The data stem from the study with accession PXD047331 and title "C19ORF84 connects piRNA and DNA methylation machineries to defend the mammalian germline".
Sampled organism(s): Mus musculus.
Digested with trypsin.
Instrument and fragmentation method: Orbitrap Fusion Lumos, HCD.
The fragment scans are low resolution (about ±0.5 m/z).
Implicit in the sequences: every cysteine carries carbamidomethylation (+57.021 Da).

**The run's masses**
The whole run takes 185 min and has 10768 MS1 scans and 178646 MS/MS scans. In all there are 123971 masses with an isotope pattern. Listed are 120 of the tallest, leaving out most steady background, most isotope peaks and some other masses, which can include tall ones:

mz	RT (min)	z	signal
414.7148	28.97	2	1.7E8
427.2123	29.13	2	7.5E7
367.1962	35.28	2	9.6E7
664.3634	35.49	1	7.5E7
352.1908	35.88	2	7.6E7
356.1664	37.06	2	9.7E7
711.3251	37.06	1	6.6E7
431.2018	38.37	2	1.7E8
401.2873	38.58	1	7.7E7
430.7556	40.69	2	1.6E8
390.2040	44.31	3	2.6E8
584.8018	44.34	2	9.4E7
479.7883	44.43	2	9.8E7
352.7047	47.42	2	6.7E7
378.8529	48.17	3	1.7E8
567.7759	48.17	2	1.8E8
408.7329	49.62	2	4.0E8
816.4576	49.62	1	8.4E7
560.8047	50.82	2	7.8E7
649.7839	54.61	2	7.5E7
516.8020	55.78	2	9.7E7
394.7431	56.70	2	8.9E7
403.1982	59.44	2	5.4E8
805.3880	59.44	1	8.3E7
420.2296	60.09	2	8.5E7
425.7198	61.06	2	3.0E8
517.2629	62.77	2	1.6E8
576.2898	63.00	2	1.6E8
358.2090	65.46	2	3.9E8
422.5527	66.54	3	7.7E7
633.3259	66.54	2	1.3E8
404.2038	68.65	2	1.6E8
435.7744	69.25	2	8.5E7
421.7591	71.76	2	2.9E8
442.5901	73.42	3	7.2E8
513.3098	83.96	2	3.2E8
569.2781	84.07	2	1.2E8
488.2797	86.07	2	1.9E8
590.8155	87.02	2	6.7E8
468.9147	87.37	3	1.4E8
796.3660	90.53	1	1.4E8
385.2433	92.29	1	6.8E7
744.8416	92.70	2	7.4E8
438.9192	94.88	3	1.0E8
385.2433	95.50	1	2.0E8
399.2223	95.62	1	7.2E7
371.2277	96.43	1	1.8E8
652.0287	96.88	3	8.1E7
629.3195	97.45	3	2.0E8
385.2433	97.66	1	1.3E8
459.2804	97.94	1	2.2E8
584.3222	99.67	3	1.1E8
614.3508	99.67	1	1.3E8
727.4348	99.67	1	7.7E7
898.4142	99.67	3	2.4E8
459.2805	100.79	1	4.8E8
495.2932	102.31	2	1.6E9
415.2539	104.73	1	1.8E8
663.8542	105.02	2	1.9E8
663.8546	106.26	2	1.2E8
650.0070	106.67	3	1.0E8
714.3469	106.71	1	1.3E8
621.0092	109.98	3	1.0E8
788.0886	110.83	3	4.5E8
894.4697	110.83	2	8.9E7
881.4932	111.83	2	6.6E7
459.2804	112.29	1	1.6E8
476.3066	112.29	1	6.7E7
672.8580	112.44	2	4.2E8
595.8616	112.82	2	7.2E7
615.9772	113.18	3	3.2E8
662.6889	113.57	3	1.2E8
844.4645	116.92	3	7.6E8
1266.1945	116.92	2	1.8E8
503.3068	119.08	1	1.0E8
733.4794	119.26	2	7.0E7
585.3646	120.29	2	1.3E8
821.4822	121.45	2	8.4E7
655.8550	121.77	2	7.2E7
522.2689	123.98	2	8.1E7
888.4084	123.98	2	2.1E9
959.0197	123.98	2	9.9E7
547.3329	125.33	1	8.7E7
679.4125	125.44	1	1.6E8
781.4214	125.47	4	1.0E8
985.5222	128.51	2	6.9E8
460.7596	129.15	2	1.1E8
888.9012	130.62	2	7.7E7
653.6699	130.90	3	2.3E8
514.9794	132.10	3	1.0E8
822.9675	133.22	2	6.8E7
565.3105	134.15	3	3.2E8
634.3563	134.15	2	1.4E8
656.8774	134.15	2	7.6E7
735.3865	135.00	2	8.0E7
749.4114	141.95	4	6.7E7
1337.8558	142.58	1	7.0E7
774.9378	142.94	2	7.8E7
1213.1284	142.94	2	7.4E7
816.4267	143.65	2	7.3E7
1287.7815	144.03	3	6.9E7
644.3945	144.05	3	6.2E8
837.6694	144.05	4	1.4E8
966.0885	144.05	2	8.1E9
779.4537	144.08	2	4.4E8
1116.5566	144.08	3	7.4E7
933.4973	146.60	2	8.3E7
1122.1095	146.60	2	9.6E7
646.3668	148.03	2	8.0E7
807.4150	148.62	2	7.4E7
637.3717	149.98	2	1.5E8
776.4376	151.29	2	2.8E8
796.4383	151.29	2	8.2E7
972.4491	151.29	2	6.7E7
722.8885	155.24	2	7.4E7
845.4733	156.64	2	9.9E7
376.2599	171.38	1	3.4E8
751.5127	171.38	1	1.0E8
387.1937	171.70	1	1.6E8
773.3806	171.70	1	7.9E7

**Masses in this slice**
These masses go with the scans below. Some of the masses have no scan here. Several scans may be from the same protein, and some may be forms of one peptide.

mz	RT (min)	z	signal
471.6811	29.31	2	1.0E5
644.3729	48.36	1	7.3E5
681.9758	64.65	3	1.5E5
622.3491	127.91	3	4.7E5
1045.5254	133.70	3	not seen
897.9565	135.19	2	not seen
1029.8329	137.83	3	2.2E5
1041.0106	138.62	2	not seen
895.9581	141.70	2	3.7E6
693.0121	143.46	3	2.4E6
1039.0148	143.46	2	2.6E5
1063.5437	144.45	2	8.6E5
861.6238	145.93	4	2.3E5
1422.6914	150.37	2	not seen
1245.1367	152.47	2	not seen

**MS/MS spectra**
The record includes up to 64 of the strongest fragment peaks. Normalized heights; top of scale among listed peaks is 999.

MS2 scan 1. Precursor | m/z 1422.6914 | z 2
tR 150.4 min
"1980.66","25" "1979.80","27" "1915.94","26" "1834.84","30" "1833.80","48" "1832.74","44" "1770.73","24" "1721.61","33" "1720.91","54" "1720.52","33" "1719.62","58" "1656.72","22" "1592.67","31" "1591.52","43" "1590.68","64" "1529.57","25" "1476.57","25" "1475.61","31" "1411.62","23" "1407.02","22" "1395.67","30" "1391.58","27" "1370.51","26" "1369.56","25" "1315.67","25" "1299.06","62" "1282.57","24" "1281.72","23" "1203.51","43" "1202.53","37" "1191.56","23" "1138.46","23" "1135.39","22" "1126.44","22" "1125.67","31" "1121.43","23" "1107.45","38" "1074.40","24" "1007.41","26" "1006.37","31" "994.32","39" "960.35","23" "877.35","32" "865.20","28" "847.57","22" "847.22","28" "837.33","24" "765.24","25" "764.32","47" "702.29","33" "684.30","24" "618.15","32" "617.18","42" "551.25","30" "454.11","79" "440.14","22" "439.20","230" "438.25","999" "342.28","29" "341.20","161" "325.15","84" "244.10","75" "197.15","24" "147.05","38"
Ions assigned:
y1: 147.05
y2: 244.10
y3: 341.20
y4: 438.25
y5: 551.25
y9: 1074.40
y10: 1202.53
y11: 1315.67
y12: 1475.61
y13: 1590.68
y14: 1719.62
y15: 1832.74
y16: 1979.80
b6: 702.29
b11: 1369.56
b12: 1529.57
b14: 1770.73
b6-H2O: 684.30
b7-H2O: 847.22
b8-H2O: 994.32
b9-H2O: 1107.45
a7: 837.33
y4 M+1: 439.20
b11 M+1: 1370.51
y12 M+1: 1476.57
y13 M+1: 1591.52
y14 M+1: 1720.52
y15 M+1: 1833.80
y16 M+1: 1980.66
Rank 1: TFPVQEYFLEDCIQM[+15.9949]TQFIPPPK
Probability correct: 99%
From: ATP-dependent RNA helicase A (Dhx9, O70133)

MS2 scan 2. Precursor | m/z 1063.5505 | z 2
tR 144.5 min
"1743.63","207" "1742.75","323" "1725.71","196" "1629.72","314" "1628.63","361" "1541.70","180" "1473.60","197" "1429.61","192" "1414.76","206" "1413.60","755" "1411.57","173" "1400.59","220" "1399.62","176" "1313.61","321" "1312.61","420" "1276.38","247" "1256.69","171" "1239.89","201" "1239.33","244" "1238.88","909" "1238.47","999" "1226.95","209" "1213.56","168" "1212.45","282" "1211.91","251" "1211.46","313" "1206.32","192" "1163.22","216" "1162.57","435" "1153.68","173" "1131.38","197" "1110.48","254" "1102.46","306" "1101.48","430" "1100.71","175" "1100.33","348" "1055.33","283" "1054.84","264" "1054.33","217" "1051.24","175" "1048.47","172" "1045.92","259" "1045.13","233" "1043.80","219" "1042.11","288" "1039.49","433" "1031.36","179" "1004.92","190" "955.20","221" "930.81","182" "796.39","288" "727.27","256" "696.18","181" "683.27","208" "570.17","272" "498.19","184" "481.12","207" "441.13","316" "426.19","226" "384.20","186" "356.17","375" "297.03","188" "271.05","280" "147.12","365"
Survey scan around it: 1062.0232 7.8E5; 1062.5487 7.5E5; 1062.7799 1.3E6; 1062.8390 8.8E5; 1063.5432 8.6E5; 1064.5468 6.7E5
Ions assigned:
y1: 147.12
y3: 441.13
y4: 570.17
y5: 683.27
y6: 796.39
y8: 1039.49
y9: 1110.48
y10: 1211.46
y11: 1312.61
y12: 1413.60
y13: 1541.70
y14: 1628.63
y15: 1742.75
b3: 271.05
b4: 384.20
b5: 498.19
y15-NH3: 1725.71
y18-H2O^2: 1004.92
b5-NH3: 481.12
b7-NH3: 696.18
a4: 356.17
p-H2O^2: 1054.33
y11 M+1: 1313.61
y12 M+1: 1414.76
y14 M+1: 1629.72
y15 M+1: 1743.63
Rank 1: VGNLNSQTTTADQLLEFFK
Probability correct: 90%
From: Isoform 2 of Splicing regulatory glutamine/lysine-rich protein 1 (Srek1, Q8BZX4-2) (or a close relative)

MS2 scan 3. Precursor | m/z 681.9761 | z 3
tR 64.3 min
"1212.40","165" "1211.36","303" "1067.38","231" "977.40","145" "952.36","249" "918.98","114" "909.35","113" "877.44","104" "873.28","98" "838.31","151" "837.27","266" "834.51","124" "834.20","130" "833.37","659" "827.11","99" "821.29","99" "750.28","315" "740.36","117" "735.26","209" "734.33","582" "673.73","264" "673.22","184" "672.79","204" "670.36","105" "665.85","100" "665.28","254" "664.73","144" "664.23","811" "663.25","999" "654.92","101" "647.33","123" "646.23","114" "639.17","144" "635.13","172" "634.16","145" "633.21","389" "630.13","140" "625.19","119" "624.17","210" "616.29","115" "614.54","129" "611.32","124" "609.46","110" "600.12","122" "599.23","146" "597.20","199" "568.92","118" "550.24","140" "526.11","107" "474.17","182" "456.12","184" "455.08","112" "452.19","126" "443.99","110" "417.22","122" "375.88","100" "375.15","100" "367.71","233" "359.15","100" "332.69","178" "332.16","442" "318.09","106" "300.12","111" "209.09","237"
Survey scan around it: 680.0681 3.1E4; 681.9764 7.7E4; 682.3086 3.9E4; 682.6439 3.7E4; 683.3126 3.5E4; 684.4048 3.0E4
Ions assigned:
y4: 452.19
y7: 750.28
y8: 837.27
y9: 952.36
y10: 1067.38
y12: 1211.36
y16^2: 821.29
b2: 209.09
b5: 550.24
b7: 734.33
b7^2: 367.71
b8: 833.37
b8^2: 417.22
b10: 977.40
a4: 375.15
b6^2 or y6^2: 332.16
y6-NH3 or b6-NH3: 646.23
y6 or b6: 663.25
b7 M+1: 735.26
b8 M+1: 834.20
y8 M+1: 838.31
y12 M+1: 1212.40
Rank 1: AHPPM[+15.9949]IAVGSDDSSPNSM[+15.9949]AK
Probability correct: 99%
From: Nucleoporin SEH1 (Seh1l, Q8R2U0)

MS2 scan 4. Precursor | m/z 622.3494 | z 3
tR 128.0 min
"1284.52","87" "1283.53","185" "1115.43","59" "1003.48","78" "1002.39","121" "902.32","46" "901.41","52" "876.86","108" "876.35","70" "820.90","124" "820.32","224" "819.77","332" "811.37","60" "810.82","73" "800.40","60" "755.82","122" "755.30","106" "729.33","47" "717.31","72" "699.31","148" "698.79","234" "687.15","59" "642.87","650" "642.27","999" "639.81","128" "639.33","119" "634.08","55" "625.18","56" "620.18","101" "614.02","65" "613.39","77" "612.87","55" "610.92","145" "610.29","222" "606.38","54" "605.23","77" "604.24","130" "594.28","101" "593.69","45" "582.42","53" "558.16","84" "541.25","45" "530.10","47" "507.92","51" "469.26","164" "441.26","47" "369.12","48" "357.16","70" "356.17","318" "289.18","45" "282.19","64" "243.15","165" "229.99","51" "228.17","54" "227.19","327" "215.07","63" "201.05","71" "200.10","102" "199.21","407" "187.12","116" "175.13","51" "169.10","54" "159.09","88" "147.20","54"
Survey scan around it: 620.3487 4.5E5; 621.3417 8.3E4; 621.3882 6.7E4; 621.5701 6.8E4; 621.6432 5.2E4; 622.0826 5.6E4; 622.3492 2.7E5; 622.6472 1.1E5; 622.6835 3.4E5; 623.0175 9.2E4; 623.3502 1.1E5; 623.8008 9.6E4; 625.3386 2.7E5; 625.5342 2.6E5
Ions assigned:
y1: 175.13
y2: 289.18
y5: 687.15
y6: 800.40
y7: 901.41
y8: 1002.39
y9: 1115.43
y9^2: 558.16
y10^2: 594.28
y11: 1283.53
y11^2: 642.27
y12^2: 698.79
y13^2: 755.82
y14^2: 819.77
y15^2: 876.86
b2: 227.19
b3: 356.17
b4: 469.26
b5: 582.42
a2: 199.21
a4: 441.26
b3 M+1: 357.16
y8 M+1: 1003.48
y11 M+1: 1284.52
Rank 1: ILELLPALTTLM[+15.9949]NHNR
Probability correct: 99%
From: Fibrillin-1 (Fbn1, Q61554)

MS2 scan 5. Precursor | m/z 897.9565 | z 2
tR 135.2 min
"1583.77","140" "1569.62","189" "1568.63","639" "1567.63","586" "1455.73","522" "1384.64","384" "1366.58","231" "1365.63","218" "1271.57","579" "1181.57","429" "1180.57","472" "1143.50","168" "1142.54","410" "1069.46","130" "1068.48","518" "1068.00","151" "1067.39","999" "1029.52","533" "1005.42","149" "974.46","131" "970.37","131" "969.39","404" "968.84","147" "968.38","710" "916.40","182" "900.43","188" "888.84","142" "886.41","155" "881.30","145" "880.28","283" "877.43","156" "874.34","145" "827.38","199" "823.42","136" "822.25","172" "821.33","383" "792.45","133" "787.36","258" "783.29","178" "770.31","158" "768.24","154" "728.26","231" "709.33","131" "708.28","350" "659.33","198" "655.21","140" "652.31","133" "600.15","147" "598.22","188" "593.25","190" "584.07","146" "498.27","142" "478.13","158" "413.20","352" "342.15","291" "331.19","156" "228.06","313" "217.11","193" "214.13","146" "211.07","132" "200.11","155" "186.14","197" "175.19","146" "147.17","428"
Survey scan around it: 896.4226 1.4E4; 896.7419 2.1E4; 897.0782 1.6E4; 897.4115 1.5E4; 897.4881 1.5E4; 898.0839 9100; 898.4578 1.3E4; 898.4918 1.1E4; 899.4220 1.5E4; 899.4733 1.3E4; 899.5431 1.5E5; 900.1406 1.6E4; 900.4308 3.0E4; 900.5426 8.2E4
Ions assigned:
y1: 175.19
y3: 478.13
y4: 593.25
y5: 708.28
y6: 821.33
y7: 968.38
y8: 1067.39
y9: 1180.57
y11: 1365.63
y13: 1567.63
b2: 228.06
b7: 728.26
b8: 827.38
b9: 974.46
b2-NH3: 211.07
b6-NH3: 598.22
a2: 200.11
p-H2O^2: 888.84
y5 M+1: 709.33
y6 M+1: 822.25
y9 M+1: 1181.57
y11 M+1: 1366.58
y13 M+1: 1568.63
Rank 1: VQSDGQIVFIDDW[+3.9949]IR
Probability correct: 85%
Runners-up: none of these - 15%
From: ATP-dependent RNA helicase A (Dhx9, O70133)

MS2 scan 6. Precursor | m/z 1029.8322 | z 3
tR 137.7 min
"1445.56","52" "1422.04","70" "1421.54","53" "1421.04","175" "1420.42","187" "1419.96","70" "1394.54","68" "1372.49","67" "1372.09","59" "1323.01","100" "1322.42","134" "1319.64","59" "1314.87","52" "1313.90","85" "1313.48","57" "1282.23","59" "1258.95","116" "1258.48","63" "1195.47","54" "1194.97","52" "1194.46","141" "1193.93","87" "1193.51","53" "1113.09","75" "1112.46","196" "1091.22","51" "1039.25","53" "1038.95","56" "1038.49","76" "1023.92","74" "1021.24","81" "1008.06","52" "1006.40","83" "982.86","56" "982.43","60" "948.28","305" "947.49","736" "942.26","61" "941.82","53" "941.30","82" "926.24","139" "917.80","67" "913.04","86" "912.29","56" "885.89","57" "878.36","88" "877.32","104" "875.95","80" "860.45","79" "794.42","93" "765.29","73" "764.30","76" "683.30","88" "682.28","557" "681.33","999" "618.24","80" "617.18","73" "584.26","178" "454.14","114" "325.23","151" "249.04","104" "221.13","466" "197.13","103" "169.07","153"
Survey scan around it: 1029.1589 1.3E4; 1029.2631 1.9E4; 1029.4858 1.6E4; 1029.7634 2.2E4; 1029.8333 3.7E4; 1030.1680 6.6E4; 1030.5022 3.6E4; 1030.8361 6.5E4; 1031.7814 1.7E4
Relative to scan 1, this peptide measures about 243.11 Da heavier. Moved by the same mass: scan 1's y3 to 584.26 (y5 here), y4 to 681.33 (y6 here), y5 to 794.42 (y7 here), y10 to 1445.56 (y12 here).
Ions assigned:
y5: 584.26
y6: 681.33
y7: 794.42
y12: 1445.56
y17^2: 1038.49
y18^2: 1112.46
y19^2: 1193.93
y21^2: 1322.42
y23^2: 1420.42
y23^3: 947.49
b2: 249.04
b14^2: 885.89
a2: 221.13
b14-H2O^2 or b14-NH3^2: 877.32
y8 or y23-H2O^3: 941.30
p-H2O^3: 1023.92
y6 M+1: 682.28
Rank 1: TFPVQEYFLEDCIQM[+15.9949]TQFIPPPKDK
Probability correct: 99%
From: ATP-dependent RNA helicase A (Dhx9, O70133)

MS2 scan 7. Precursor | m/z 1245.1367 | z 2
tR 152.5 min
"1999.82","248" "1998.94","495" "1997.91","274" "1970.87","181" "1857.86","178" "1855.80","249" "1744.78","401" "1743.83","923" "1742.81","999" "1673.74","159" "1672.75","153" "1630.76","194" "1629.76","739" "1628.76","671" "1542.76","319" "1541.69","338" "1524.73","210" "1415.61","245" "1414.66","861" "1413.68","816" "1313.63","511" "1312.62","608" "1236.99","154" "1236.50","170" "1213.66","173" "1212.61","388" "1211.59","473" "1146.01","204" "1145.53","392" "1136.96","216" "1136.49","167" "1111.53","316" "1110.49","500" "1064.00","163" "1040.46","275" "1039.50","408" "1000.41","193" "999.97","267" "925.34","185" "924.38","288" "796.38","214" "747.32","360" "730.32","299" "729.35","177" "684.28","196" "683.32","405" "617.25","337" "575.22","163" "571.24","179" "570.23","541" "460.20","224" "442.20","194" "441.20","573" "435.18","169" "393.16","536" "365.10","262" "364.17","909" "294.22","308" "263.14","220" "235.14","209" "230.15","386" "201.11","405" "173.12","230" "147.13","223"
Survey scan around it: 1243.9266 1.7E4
Relative to scan 2, this peptide measures about 363.17 Da heavier. The peaks in common include scan 2's y8, y9, y10, y11, y12, y13, y14 and y15. Shifted by that mass: scan 2's b4 to 747.32 (b7 here).
Ions assigned:
y1: 147.13
y2: 294.22
y3: 441.20
y4: 570.23
y5: 683.32
y6: 796.38
y7: 924.38
y8: 1039.50
y9: 1110.49
y10: 1211.59
y11: 1312.62
y12: 1413.68
y13: 1541.69
y14: 1628.76
y15: 1742.81
y16: 1855.80
y19^2: 1064.00
y20^2: 1145.53
b2: 201.11
b3: 364.17
b7: 747.32
y13-NH3: 1524.73
b6-NH3: 617.25
b7-H2O: 729.35
b7-NH3: 730.32
a2: 173.12
a4: 435.18
b3 M+1: 365.10
y3 M+1: 442.20
y4 M+1: 571.24
y5 M+1: 684.28
y7 M+1: 925.34
y8 M+1: 1040.46
y9 M+1: 1111.53
y10 M+1: 1212.61
y11 M+1: 1313.63
y12 M+1: 1414.66
y13 M+1: 1542.76
y14 M+1: 1629.76
y15 M+1: 1743.83
Rank 1: TVYVGNLNSQTTTADQLLEFFK
Probability correct: 99%
From: Isoform 2 of Splicing regulatory glutamine/lysine-rich protein 1 (Srek1, Q8BZX4-2) (or a close relative)

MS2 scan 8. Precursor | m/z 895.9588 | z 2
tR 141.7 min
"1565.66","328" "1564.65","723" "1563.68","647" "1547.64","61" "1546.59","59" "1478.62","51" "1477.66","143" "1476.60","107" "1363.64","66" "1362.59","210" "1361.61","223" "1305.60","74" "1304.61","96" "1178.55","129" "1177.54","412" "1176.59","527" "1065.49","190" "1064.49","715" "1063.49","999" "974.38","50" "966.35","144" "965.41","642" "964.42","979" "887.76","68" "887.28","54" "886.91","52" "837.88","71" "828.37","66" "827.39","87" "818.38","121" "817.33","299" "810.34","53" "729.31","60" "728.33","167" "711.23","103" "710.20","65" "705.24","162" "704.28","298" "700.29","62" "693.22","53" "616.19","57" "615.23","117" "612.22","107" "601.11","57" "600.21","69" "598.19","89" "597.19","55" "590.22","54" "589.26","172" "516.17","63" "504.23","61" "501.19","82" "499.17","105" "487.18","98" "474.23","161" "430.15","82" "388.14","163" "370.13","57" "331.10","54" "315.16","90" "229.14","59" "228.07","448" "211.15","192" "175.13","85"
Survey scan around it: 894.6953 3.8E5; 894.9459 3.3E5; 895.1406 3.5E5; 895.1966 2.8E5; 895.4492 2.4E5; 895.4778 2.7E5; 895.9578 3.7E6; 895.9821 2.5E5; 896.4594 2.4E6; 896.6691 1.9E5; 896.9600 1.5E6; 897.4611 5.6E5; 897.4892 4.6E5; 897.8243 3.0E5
Against scan 5, the neutral mass is about 4.00 Da lighter. Recurring here: that scan's b2, b7, b8, b9 and y1. Shifted by that mass: scan 5's y3 to 474.23, y4 to 589.26, y5 to 704.28, y6 to 817.33, y7 to 964.42.
Ions assigned:
y1: 175.13
y3: 474.23
y4: 589.26
y5: 704.28
y6: 817.33
y7: 964.42
y8: 1063.49
y9: 1176.59
y10: 1304.61
y11: 1361.61
y12: 1476.60
y13: 1563.68
b2: 228.07
b3: 315.16
b4: 430.15
b5: 487.18
b6: 615.23
b7: 728.33
b8: 827.39
b9: 974.38
b2-NH3: 211.15
b6-H2O: 597.19
b6-NH3: 598.19
b7-H2O: 710.20
b7-NH3: 711.23
b8-NH3: 810.34
a7: 700.29
p-H2O^2: 886.91
y4 M+1: 590.22
b6 M+1: 616.19
y5 M+1: 705.24
b7 M+1: 729.31
y6 M+1: 818.38
y7 M+1: 965.41
y8 M+1: 1064.49
y9 M+1: 1177.54
y10 M+1: 1305.60
y11 M+1: 1362.59
y13 M+1: 1564.65
Rank 1: VQSDGQIVFIDDWIR
Probability correct: 99%
From: ATP-dependent RNA helicase A (Dhx9, O70133)

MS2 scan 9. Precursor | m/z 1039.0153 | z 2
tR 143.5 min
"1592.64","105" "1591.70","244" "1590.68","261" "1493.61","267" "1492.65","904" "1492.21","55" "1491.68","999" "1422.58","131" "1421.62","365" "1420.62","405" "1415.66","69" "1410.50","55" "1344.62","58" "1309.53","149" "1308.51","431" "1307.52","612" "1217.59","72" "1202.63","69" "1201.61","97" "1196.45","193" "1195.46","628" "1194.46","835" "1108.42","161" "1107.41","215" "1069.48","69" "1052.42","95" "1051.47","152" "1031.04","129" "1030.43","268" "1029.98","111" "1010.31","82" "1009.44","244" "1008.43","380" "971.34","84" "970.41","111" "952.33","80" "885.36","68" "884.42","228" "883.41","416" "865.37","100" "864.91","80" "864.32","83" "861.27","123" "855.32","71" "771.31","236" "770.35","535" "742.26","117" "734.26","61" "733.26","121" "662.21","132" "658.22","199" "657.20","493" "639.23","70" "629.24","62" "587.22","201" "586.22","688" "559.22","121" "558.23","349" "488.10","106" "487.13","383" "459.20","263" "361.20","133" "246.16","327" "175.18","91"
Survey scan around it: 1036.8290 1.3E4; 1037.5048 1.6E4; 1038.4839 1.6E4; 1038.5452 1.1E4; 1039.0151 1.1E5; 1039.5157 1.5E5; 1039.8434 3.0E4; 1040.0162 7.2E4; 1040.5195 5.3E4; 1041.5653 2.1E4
Ions assigned:
y1: 175.18
y2: 246.16
y3: 361.20
y5: 662.21
y6: 733.26
y7: 861.27
y8: 1008.43
y9: 1107.41
y10: 1194.46
y11: 1307.52
y12: 1420.62
y13: 1491.68
y14: 1590.68
y15^2: 864.32
b4: 487.13
b5: 586.22
b6: 657.20
b7: 770.35
b8: 883.41
b9: 970.41
b10: 1069.48
b12: 1344.62
b13: 1415.66
b6-H2O: 639.23
b8-H2O: 865.37
b10-H2O: 1051.47
a5: 558.23
a6: 629.24
a7: 742.26
a4 or y4-NH3: 459.20
b9-H2O or b17^2: 952.33
p-H2O^2: 1029.98
b4 M+1: 488.10
b5 M+1: 587.22
b6 M+1: 658.22
y6 M+1: 734.26
b7 M+1: 771.31
b8 M+1: 884.42
b9 M+1: 971.34
y8 M+1: 1009.44
b10-H2O M+1: 1052.42
y9 M+1: 1108.42
y10 M+1: 1195.46
y11 M+1: 1308.51
y12 M+1: 1421.62
y14 M+1: 1591.70
Rank 1: FSDHVALLSVFQAWDDAR
Probability correct: 99%
From: ATP-dependent RNA helicase A (Dhx9, O70133)

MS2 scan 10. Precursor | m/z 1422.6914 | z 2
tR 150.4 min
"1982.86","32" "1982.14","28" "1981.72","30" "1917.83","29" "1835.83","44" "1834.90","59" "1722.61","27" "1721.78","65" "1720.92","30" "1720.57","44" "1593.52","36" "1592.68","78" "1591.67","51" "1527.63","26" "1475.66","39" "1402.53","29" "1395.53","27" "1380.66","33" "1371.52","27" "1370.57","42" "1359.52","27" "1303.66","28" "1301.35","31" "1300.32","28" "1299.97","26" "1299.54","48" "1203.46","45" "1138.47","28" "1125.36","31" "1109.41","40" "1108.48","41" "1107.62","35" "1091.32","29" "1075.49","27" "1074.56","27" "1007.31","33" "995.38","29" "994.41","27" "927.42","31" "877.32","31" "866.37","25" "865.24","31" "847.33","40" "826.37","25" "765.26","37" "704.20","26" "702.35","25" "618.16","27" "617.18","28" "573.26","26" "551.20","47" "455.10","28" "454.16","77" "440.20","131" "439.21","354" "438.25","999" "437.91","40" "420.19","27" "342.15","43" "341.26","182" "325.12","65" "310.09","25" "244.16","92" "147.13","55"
Same precursor as scan 1 and at about the same time. Recurring here: that scan's b6, y1, y2, y3, y4, y5, y9 and y12.
Ions assigned:
y1: 147.13
y2: 244.16
y3: 341.26
y4: 438.25
y5: 551.20
y7: 826.37
y8: 927.42
y9: 1074.56
y12: 1475.66
b5: 573.26
b6: 702.35
b7: 865.24
b9: 1125.36
b15: 1917.83
y4-H2O: 420.19
b7-H2O: 847.33
b8-H2O: 994.41
b8-NH3: 995.38
b9-H2O: 1107.62
b9-NH3: 1108.48
y4 M+1: 439.21
Rank 1: TFPVQEYFLEDCIQM[+15.9949]TQFIPPPK
Probability correct: 99%
From: ATP-dependent RNA helicase A (Dhx9, O70133)

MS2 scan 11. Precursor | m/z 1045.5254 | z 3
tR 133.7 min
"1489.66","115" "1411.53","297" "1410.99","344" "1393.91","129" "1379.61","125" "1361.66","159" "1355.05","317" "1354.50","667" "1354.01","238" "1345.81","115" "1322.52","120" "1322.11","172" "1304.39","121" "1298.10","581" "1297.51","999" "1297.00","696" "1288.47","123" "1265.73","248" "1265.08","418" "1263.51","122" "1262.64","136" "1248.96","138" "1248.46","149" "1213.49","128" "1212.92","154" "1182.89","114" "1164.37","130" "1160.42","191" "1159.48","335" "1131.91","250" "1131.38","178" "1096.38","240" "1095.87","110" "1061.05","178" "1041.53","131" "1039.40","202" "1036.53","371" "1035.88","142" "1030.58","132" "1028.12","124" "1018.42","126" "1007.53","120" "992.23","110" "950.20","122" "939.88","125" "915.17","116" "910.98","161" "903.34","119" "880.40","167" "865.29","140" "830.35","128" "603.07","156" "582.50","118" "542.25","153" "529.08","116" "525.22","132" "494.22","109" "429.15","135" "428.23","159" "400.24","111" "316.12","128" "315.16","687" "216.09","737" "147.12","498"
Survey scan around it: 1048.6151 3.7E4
Ions assigned:
y1: 147.12
y8: 880.40
y10: 1164.37
y16^2: 910.98
y17^2: 939.88
y20^2: 1096.38
y21^2: 1131.91
y22^2: 1212.92
y23^2: 1248.46
y24^2: 1297.51
y24^3: 865.29
y25^2: 1354.50
y25^3: 903.34
y26^2: 1410.99
b2: 216.09
b3: 315.16
b4: 428.23
b5: 542.25
b5-NH3: 525.22
a4: 400.24
Rank 1: TNVINPAYAAELGQVDNSLHM[+15.9949]GYSALEIK
Probability correct: 90%
From: Krev interaction trapped protein 1 (Krit1, Q6S5J6)

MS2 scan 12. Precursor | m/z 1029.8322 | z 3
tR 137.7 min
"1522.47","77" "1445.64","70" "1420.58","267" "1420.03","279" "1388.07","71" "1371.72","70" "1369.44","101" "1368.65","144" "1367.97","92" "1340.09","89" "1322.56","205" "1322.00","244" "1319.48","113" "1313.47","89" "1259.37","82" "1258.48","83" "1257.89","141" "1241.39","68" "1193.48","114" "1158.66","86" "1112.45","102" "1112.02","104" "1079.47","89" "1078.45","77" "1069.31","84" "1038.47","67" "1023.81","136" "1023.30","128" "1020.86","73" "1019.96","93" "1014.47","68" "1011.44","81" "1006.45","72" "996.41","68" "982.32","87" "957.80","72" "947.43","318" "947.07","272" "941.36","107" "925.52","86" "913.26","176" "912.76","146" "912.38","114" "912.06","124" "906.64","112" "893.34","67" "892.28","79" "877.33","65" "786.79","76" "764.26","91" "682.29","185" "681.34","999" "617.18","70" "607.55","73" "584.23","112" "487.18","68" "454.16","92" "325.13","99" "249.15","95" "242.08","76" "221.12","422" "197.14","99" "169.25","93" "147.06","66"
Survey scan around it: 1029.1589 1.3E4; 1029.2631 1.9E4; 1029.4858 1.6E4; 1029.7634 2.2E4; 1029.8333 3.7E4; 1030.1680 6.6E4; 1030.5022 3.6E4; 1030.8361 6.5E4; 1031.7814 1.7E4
The same precursor as scan 6 and at about the same time. The peaks in common include that scan's y6, y12, y17^2, y18^2, y19^2, y21^2, y23^2 and y23^3.
Ions assigned:
y1: 147.06
y4: 487.18
y5: 584.23
y6: 681.34
y8: 941.36
y9: 1069.31
y12: 1445.64
y16^2: 982.32
y17^2: 1038.47
y18^2: 1112.02
y19^2: 1193.48
y20^2: 1257.89
y21^2: 1322.00
y22^2: 1371.72
y23^2: 1420.03
y23^3: 947.43
y24^3: 996.41
b2: 249.15
a2: 221.12
p-H2O^3: 1023.81
y6 M+1: 682.29
Rank 1: TFPVQEYFLEDCIQM[+15.9949]TQFIPPPKDK
Probability correct: 99%
From: ATP-dependent RNA helicase A (Dhx9, O70133)

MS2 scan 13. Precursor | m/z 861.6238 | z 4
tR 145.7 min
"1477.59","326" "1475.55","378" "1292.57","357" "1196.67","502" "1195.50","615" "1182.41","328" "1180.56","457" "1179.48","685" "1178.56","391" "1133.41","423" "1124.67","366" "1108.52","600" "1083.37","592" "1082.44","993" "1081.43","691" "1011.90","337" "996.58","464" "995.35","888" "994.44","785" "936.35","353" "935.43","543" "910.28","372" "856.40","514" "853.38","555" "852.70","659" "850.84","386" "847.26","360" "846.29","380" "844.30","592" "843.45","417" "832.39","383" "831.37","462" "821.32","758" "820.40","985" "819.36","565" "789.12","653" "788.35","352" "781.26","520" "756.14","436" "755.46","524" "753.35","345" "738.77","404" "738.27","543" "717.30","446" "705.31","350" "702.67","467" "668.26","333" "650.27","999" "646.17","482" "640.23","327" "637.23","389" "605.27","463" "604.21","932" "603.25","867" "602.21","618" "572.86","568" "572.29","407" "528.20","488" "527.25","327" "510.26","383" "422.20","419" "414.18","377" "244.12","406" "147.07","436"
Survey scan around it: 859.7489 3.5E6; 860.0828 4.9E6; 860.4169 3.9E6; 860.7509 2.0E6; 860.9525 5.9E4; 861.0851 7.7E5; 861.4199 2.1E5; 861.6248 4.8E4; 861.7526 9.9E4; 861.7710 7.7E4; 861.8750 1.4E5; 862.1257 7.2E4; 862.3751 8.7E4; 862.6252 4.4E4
Ions assigned:
y1: 147.07
y5: 602.21
y7: 756.14
b5: 528.20
Rank 1: AVPMEMFNYCSQLEDENNSAGLDAPGPPCTK at M+1
Probability correct: 35%
Runners-up: none of these - 65%

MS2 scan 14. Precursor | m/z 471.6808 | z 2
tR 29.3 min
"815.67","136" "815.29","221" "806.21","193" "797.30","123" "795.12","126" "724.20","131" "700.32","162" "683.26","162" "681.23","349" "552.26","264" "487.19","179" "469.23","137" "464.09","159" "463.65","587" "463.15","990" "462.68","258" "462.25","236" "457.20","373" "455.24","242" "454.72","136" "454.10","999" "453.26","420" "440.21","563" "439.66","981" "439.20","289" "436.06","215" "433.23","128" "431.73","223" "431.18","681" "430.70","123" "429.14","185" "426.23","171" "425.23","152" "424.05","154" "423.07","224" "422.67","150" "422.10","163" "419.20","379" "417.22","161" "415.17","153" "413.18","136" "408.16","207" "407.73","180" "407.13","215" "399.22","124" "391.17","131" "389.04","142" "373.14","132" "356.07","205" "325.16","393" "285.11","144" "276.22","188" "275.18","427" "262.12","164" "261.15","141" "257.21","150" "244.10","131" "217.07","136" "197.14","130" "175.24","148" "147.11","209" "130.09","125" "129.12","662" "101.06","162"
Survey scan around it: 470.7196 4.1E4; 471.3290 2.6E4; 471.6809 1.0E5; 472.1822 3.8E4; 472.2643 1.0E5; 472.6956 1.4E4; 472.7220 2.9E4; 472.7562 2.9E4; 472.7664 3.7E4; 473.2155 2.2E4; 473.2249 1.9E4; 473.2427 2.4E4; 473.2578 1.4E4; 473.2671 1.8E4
Ions assigned:
y1: 147.11
y3: 423.07
y4: 552.26
y5: 681.23
y6: 795.12
b2: 262.12
b3: 391.17
y1-H2O: 129.12
b2-H2O: 244.10
b3-H2O: 373.14
p-H2O^2: 462.68
p-NH3^2: 463.65
Rank 1: M[+15.9949]NEEM[+15.9949]EK
Probability correct: 99%
From: Coiled-coil domain-containing protein 9 (Ccdc9, Q8VC31)

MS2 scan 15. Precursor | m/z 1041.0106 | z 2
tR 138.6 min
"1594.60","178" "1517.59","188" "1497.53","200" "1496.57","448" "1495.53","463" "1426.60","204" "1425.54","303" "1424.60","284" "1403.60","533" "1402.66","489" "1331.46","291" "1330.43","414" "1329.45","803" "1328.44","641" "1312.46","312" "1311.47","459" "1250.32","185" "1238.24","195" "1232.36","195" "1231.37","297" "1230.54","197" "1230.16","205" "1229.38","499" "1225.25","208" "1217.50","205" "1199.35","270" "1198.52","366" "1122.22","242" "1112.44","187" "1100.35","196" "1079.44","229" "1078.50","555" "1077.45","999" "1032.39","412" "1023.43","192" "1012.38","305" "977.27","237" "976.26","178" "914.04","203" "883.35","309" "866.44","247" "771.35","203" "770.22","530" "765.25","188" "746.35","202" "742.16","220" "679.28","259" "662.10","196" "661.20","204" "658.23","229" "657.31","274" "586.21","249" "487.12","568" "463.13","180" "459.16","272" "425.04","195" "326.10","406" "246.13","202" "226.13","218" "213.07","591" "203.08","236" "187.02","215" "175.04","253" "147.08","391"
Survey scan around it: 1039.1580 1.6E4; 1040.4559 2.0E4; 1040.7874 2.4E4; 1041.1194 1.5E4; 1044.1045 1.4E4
Against scan 9, the neutral mass is about 3.99 Da heavier. Recurring here: that scan's b4, b5, b6, b7, b8, y1 and y2. Moved by the same mass: that scan's y8 to 1012.38, y10 to 1198.52, y11 to 1311.47, y12 to 1424.60, y13 to 1495.53.
Ions assigned:
y1: 175.04
y2: 246.13
y8: 1012.38
y10: 1198.52
y11: 1311.47
y12: 1424.60
y13: 1495.53
y14: 1594.60
y15^2: 866.44
b4: 487.12
b5: 586.21
b6: 657.31
b7: 770.22
b8: 883.35
a4 or y4-NH3: 459.16
b7 M+1: 771.35
y10 M+1: 1199.35
y11 M+1: 1312.46
y12 M+1: 1425.54
y13 M+1: 1496.57
Rank 1: FSDHVALLSVFQAW[+3.9949]DDAR
Probability correct: 70%
Runners-up: none of these - 30%
From: ATP-dependent RNA helicase A (Dhx9, O70133), if the peptide is right

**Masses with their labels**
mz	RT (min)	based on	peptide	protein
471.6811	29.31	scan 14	M[+15.9949]NEEM[+15.9949]EK	Ccdc9
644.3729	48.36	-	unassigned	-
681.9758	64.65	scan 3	AHPPM[+15.9949]IAVGSDDSSPNSM[+15.9949]AK	Seh1l
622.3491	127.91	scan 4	ILELLPALTTLM[+15.9949]NHNR	Fbn1
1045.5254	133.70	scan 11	TNVINPAYAAELGQVDNSLHM[+15.9949]GYSALEIK	Krit1
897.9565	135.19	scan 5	VQSDGQIVFIDDW[+3.9949]IR	Dhx9
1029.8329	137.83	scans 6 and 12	TFPVQEYFLEDCIQM[+15.9949]TQFIPPPKDK	Dhx9
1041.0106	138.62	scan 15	FSDHVALLSVFQAW[+3.9949]DDAR (uncertain)	Dhx9, if the peptide is right
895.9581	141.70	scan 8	VQSDGQIVFIDDWIR	Dhx9
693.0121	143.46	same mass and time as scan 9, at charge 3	FSDHVALLSVFQAWDDAR	Dhx9
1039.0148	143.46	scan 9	FSDHVALLSVFQAWDDAR	Dhx9
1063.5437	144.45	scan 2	VGNLNSQTTTADQLLEFFK	Srek1 (or a close relative)
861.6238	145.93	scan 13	AVPMEMFNYCSQLEDENNSAGLDAPGPPCTK at M+1 (only a guess)	-
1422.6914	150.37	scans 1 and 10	TFPVQEYFLEDCIQM[+15.9949]TQFIPPPK	Dhx9
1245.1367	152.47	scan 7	TVYVGNLNSQTTTADQLLEFFK	Srek1 (or a close relative)

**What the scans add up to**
- Scans 1, 5, 6, 8, 9, 10 and 12: 4 peptides of ATP-dependent RNA helicase A (Dhx9, O70133). These scans cover residues 569-593, 914-931 and 1077-1091 of its 1380 residues. Scan 15 may belong here too.
- Scans 2 and 7: 2 peptides of Isoform 2 of Splicing regulatory glutamine/lysine-rich protein 1 (Srek1, Q8BZX4-2). These scans cover residues 186-207 of its 610 residues. Each could also come from a close relative.